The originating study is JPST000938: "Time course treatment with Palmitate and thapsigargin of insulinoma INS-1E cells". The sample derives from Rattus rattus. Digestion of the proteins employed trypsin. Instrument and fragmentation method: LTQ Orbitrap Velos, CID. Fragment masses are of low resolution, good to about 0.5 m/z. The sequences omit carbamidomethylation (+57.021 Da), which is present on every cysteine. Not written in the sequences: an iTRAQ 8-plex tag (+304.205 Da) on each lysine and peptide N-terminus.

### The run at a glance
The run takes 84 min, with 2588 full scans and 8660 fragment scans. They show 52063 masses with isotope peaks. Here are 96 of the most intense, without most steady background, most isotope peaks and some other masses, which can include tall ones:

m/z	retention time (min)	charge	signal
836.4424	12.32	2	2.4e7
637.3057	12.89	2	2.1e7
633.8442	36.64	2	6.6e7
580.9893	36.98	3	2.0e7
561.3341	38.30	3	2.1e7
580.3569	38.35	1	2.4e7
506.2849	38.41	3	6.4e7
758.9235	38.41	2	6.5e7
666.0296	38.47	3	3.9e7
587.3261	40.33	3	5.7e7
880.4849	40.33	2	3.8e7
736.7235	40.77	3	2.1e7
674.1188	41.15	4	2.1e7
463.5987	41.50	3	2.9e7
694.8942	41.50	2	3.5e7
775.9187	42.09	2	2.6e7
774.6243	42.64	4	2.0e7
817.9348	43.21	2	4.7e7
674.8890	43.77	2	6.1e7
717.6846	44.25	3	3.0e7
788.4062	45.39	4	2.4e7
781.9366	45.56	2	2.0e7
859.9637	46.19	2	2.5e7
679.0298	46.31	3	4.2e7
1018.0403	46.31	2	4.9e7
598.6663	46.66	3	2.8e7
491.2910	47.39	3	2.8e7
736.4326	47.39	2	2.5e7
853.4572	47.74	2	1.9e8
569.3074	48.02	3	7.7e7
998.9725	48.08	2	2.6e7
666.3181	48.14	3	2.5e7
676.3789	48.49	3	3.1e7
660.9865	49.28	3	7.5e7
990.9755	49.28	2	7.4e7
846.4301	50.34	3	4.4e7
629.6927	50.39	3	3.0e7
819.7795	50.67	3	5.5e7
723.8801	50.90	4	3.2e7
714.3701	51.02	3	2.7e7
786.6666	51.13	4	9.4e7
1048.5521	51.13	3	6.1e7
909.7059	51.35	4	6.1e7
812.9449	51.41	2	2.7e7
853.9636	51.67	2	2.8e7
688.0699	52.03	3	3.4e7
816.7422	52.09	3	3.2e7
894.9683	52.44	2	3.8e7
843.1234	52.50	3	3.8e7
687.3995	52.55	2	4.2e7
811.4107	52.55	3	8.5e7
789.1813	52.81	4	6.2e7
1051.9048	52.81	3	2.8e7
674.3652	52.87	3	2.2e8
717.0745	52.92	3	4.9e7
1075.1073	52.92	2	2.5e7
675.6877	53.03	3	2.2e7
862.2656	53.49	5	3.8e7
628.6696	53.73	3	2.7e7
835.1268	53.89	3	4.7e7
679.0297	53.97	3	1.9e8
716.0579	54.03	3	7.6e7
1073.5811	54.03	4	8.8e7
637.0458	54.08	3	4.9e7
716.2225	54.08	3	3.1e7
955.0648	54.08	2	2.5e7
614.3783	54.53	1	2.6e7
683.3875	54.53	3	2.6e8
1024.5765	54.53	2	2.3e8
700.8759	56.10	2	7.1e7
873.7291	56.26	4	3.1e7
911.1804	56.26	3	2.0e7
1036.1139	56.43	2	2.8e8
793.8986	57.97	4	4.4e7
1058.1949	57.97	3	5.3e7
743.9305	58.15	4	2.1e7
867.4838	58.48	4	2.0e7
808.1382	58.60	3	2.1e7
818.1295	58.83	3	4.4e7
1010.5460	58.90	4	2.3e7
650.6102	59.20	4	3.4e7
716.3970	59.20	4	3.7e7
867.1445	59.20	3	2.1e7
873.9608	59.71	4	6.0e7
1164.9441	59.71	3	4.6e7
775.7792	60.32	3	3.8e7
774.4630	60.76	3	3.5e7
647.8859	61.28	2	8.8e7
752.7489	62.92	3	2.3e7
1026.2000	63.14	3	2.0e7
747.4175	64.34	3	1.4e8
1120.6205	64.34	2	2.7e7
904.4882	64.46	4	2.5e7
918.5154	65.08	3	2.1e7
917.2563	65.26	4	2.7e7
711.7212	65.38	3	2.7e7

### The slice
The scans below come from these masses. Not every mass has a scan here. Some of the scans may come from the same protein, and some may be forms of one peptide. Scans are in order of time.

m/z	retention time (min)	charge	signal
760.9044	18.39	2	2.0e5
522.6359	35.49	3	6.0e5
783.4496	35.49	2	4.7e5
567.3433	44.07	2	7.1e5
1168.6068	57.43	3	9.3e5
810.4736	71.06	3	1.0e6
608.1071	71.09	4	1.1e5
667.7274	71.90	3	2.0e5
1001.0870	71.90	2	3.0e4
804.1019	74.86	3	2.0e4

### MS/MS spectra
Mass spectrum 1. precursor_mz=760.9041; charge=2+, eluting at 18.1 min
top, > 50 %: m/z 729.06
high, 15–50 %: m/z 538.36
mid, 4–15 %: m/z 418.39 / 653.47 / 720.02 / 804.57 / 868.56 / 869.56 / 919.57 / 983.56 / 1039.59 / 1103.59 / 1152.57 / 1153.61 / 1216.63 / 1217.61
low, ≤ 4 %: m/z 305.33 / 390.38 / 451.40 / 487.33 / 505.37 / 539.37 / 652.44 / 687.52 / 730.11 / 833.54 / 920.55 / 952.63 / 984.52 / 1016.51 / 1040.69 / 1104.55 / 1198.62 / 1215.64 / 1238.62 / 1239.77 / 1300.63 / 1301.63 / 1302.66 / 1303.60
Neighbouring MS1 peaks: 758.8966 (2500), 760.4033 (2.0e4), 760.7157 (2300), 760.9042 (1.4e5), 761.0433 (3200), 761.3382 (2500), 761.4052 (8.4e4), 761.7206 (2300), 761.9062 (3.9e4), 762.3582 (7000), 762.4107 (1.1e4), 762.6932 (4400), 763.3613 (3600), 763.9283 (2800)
Call: LSM[+15.9949]TDDSK
Assignment confidence: confident
Alternative assignments: n/a
Protein: Dual E2 ubiquitin-conjugating enzyme/E3 ubiquitin-protein ligase BIRC6 (Birc6, A0A0G2JZ53, Rattus norvegicus)
Peak labels: y2 at 538.36, b6 at 983.56, y3 at 653.47, b1 at 418.39, y7 at 1103.59, b5 at 868.56, b6 M+1 at 984.52, b2 at 505.37, y2 M+1 at 539.37, y1 at 451.40, y7 M+1 at 1104.55, a1 at 390.38, b3 at 652.44

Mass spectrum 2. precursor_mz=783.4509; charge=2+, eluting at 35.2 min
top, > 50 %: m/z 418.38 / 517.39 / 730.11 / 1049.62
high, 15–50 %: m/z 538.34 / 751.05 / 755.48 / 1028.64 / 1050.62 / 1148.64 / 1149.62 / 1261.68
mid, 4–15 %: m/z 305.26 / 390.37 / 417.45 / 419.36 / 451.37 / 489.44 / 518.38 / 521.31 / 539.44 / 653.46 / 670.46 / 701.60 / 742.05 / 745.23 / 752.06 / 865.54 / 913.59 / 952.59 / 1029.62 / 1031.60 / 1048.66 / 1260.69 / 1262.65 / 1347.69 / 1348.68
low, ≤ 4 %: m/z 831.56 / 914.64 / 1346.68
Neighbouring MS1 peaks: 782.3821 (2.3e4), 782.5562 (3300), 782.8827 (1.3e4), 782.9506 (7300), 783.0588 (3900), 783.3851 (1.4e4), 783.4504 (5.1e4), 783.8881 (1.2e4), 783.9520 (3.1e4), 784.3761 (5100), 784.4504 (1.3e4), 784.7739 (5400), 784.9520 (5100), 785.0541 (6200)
Call: IVPSPDDSK
Assignment confidence: confident
Alternative assignments: n/a
Protein: Inositol polyphosphate-5-phosphatase F (Inpp5f, A0A8I5ZLP4, Rattus norvegicus)
Peak labels: y7 at 1049.62, b1 at 418.38, b2 at 517.39, y8 at 1148.64, y7 M+1 at 1050.62, y2 at 538.34, b7 at 1028.64, y8 M+1 at 1149.62, y5 at 865.54, y3 at 653.46, a2 at 489.44, a1 at 390.37, b7 M+1 at 1029.62, b6 at 913.59, b2 M+1 at 518.38, b1 M+1 at 419.36, b4 at 701.60, y7-18 at 1031.60, y2-17 at 521.31, y6 at 952.59, y2 M+1 at 539.44, y1 at 451.37, b6 M+1 at 914.64

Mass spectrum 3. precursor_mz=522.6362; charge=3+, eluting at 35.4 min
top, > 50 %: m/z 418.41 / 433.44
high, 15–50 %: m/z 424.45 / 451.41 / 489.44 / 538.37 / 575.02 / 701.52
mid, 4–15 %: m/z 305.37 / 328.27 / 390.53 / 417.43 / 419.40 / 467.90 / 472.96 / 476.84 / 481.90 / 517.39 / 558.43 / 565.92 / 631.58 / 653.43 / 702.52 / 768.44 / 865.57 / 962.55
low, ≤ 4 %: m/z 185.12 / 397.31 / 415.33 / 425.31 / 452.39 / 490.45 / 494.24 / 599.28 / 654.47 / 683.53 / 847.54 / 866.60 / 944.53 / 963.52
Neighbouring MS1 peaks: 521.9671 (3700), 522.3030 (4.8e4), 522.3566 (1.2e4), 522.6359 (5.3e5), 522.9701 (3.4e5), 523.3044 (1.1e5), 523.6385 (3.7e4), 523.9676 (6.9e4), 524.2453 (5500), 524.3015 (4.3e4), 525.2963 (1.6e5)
The same neutral mass as scan 2, at another charge and at about the same time. Recurring here: that scan's b1, b2, b4, y1, y2, y3 and y5.
Call: IVPSPDDSK
Assignment confidence: confident
Alternative assignments: n/a
Protein: Inositol polyphosphate-5-phosphatase F (Inpp5f, A0A8I5ZLP4, Rattus norvegicus)
Peak labels: b1 at 418.41, y5^2 at 433.44, b4 at 701.52, y1 at 451.41, y5-18^2 at 424.45, y8^2 at 575.02, y2 at 538.37, a2 at 489.44, b1 M+1 at 419.40, y3 at 653.43, b4 M+1 at 702.52, y5 at 865.57, b8^2 at 558.43, y4 at 768.44, y8-18^2 at 565.92, b2 at 517.39, y6-18^2 at 467.90, y6^2 at 476.84, y5-18 at 847.54, y1 M+1 at 452.39, y5 M+1 at 866.60, b4-18 at 683.53, y3 M+1 at 654.47

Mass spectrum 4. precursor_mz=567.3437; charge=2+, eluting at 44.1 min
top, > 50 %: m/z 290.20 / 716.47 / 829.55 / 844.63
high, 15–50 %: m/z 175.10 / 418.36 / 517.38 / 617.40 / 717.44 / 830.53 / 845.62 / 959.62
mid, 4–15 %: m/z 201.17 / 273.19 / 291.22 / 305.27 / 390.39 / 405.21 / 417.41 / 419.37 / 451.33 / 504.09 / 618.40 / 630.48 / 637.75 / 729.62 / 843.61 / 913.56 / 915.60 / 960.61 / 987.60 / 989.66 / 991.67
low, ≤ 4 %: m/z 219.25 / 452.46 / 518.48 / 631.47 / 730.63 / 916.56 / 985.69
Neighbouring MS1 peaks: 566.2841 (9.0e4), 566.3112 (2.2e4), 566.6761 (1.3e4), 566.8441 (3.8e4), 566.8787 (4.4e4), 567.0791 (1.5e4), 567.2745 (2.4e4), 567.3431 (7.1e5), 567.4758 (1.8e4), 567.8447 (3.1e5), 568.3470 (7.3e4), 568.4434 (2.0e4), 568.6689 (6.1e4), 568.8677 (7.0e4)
Call: IVLVDDR
Assignment confidence: confident
Alternative assignments: n/a
Protein: Phosphoribosylformylglycinamidine synthase (Pfas, D4AB17, Rattus norvegicus)
Peak labels: b5 at 844.63, y2 at 290.20, y6 at 716.47, b1 at 418.36, b5 M+1 at 845.62, y1 at 175.10, b2 at 517.38, y6 M+1 at 717.44, b6 at 959.62, y5 at 617.40, b3 at 630.48, b4 at 729.62, a1 at 390.39, b6 M+1 at 960.61, b1 M+1 at 419.37, y2-17 at 273.19, y3 at 405.21, y5 M+1 at 618.40, b3 M+1 at 631.47, b2 M+1 at 518.48, b4 M+1 at 730.63

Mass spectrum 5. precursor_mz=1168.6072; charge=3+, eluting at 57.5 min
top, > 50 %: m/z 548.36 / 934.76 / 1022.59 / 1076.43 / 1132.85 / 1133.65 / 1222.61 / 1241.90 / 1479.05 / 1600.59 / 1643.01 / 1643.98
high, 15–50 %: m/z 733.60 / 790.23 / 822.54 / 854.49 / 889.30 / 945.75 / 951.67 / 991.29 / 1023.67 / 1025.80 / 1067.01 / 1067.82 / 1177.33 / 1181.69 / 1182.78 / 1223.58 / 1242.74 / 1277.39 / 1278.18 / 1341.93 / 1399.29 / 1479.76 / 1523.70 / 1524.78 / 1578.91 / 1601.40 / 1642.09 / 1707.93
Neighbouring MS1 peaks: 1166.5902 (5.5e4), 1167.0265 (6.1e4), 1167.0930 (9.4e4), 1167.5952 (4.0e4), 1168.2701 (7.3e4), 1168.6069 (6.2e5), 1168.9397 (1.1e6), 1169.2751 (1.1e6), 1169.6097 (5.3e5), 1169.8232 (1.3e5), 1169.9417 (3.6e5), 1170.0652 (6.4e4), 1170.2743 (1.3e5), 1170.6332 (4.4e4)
Call: KAEEDGNLLECISTLAEAENCPK
Assignment confidence: confident
Alternative assignments: n/a
Protein: PNMA family member 8B (Pnma8b, D3ZQN3, Rattus norvegicus)
Peak labels: b21^2 at 1479.05, y8 at 1222.61, y2 at 548.36, b17^2 at 1241.90, y6 at 1022.59, b11^2 at 934.76, y8 M+1 at 1223.58, b12^2 at 991.29, b5 at 1181.69, b19^2 at 1341.93, b10^2 at 854.49, b13-18^2 at 1025.80, b18^2 at 1277.39, b8^2 at 733.60, y6 M+1 at 1023.67, y4 at 822.54, b9^2 at 790.23, y11 at 1523.70, b9 at 1578.91, b10 at 1707.93, b16^2 at 1177.33, y5 at 951.67, y11 M+1 at 1524.78, b5 M+1 at 1182.78

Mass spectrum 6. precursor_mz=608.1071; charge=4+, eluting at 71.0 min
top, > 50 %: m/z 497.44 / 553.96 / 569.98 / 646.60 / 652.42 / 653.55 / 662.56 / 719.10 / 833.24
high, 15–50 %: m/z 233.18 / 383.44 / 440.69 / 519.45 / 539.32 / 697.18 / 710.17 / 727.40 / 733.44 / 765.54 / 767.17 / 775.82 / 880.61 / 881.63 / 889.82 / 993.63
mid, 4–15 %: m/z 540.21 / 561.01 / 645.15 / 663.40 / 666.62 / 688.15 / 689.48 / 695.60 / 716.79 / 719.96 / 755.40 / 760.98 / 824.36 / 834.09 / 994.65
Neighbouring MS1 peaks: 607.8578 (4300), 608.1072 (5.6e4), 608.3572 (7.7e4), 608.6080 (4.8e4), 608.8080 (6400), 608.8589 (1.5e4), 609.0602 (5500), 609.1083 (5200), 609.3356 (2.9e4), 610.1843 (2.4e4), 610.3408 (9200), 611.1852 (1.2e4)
Call: SFLLDLLNATGKDSLTL
Assignment confidence: confident
Alternative assignments: n/a
Protein: RNA helicase (Ddx3x, D4ADE8, Rattus norvegicus)
Peak labels: y10^2 at 662.56, y11^2 at 719.10, b3 at 652.42, b9^2 at 646.60, b6^2 at 497.44, y13^2 at 833.24, b7^2 at 553.96, y8^2 at 569.98, b5 at 880.61, b2 at 539.32, b6 at 993.63, b10^2 at 697.18, y14^2 at 889.82, y11-18^2 at 710.17, b5 M+1 at 881.63, y2 at 233.18, y7^2 at 519.45, y12^2 at 775.82, b4^2 at 383.44, b4 at 765.54, b6 M+1 at 994.65, y8-18^2 at 561.01, b2 M+1 at 540.21, b10-18^2 at 688.15

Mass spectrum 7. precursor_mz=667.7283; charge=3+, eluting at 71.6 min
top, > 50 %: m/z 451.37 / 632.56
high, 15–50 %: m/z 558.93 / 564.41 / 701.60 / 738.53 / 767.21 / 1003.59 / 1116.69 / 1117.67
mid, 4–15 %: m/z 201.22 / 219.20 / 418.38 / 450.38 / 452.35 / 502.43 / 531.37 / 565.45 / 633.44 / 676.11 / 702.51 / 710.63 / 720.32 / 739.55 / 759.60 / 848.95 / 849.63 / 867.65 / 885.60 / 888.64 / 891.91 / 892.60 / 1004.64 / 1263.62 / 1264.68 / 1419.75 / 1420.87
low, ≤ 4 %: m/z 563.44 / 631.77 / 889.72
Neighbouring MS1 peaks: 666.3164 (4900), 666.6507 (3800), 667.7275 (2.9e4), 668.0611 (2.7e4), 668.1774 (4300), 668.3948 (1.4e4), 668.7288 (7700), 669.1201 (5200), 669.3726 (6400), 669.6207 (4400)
Call: ILEVEDLFSSLK
Assignment confidence: confident
Alternative assignments: n/a
Protein: Protein PALS1 (Pals1, B4F7E7, Rattus norvegicus)
Peak labels: y1 at 451.37, b8^2 or a3 at 632.56, b7 at 1116.69, y2 at 564.41, b6 at 1003.59, y4 at 738.53, b7^2 at 558.93, b11-18^2 at 767.21, b7 M+1 at 1117.67, b10-18^2 at 710.63, y5 at 885.60, b6 M+1 at 1004.64, y1 M+1 at 452.35, b9^2 at 676.11, b1 at 418.38, b6^2 at 502.43, y4 M+1 at 739.55, b4 at 759.60, b8 at 1263.62, b2 at 531.37, y2 M+1 at 565.45, b10-18 at 1419.75, b10-18 M+1 at 1420.87, b5 at 888.64, y5-18 at 867.65, b8 M+1 at 1264.68, b5 M+1 at 889.72

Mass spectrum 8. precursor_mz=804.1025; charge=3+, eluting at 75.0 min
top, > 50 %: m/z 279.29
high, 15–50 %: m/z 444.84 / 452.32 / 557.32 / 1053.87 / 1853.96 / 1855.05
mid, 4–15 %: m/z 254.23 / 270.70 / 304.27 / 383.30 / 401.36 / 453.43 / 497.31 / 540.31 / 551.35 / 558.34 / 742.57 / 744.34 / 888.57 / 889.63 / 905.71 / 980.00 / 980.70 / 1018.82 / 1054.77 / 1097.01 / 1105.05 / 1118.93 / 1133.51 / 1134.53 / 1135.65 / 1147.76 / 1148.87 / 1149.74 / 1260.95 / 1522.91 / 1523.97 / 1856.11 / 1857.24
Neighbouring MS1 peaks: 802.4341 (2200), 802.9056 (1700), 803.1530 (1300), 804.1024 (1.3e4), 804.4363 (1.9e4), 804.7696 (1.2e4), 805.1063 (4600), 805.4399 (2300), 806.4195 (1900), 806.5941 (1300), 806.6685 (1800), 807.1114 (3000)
Call: FVLQLLELFDSEDPRER
Assignment confidence: confident
Alternative assignments: n/a
Protein: a variant or close relative of Serine/threonine-protein phosphatase 2A 56 kDa regulatory subunit (Ppp2r5d, A0A8I6A6K6, Rattus norvegicus)
Peak labels: y4^2 at 279.29, y4 at 557.32, b13 at 1853.96, b15^2 at 1053.87, b13 M+1 at 1855.05, b1 at 452.32, y7^2 at 444.84, b7 at 1147.76, y4 M+1 at 558.34, y4-17 or y13^3 at 540.31, b5-17 or y7 at 888.57, y6^2 at 401.36, b5 at 905.71, y9-17 at 1133.51, y16^2 at 980.00, b10 at 1522.91, b2 at 551.35, b10 M+1 at 1523.97, y12-18^2 at 744.34, b6 at 1018.82, b16^2 at 1118.93, y9-17 M+1 at 1134.53, b7 M+1 at 1148.87, y2 at 304.27, b1 M+1 at 453.43, b8 at 1260.95

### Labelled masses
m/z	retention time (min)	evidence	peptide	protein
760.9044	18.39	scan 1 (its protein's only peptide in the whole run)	LSM[+15.9949]TDDSK	Birc6 (rests on one peptide)
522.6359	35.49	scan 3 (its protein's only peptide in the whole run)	IVPSPDDSK	Inpp5f (rests on one peptide)
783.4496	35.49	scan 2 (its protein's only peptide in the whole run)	IVPSPDDSK	Inpp5f (rests on one peptide)
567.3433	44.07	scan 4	IVLVDDR	Pfas
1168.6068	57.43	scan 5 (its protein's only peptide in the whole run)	KAEEDGNLLECISTLAEAENCPK	Pnma8b (rests on one peptide)
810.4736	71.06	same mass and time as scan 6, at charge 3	SFLLDLLNATGKDSLTL	Ddx3x
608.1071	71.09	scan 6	SFLLDLLNATGKDSLTL	Ddx3x
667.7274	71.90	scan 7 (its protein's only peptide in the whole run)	ILEVEDLFSSLK	Pals1 (rests on one peptide)
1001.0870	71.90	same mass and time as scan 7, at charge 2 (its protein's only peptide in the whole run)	ILEVEDLFSSLK	Pals1 (rests on one peptide)
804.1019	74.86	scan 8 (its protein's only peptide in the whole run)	FVLQLLELFDSEDPRER	a variant or close relative of Ppp2r5d (rests on one peptide)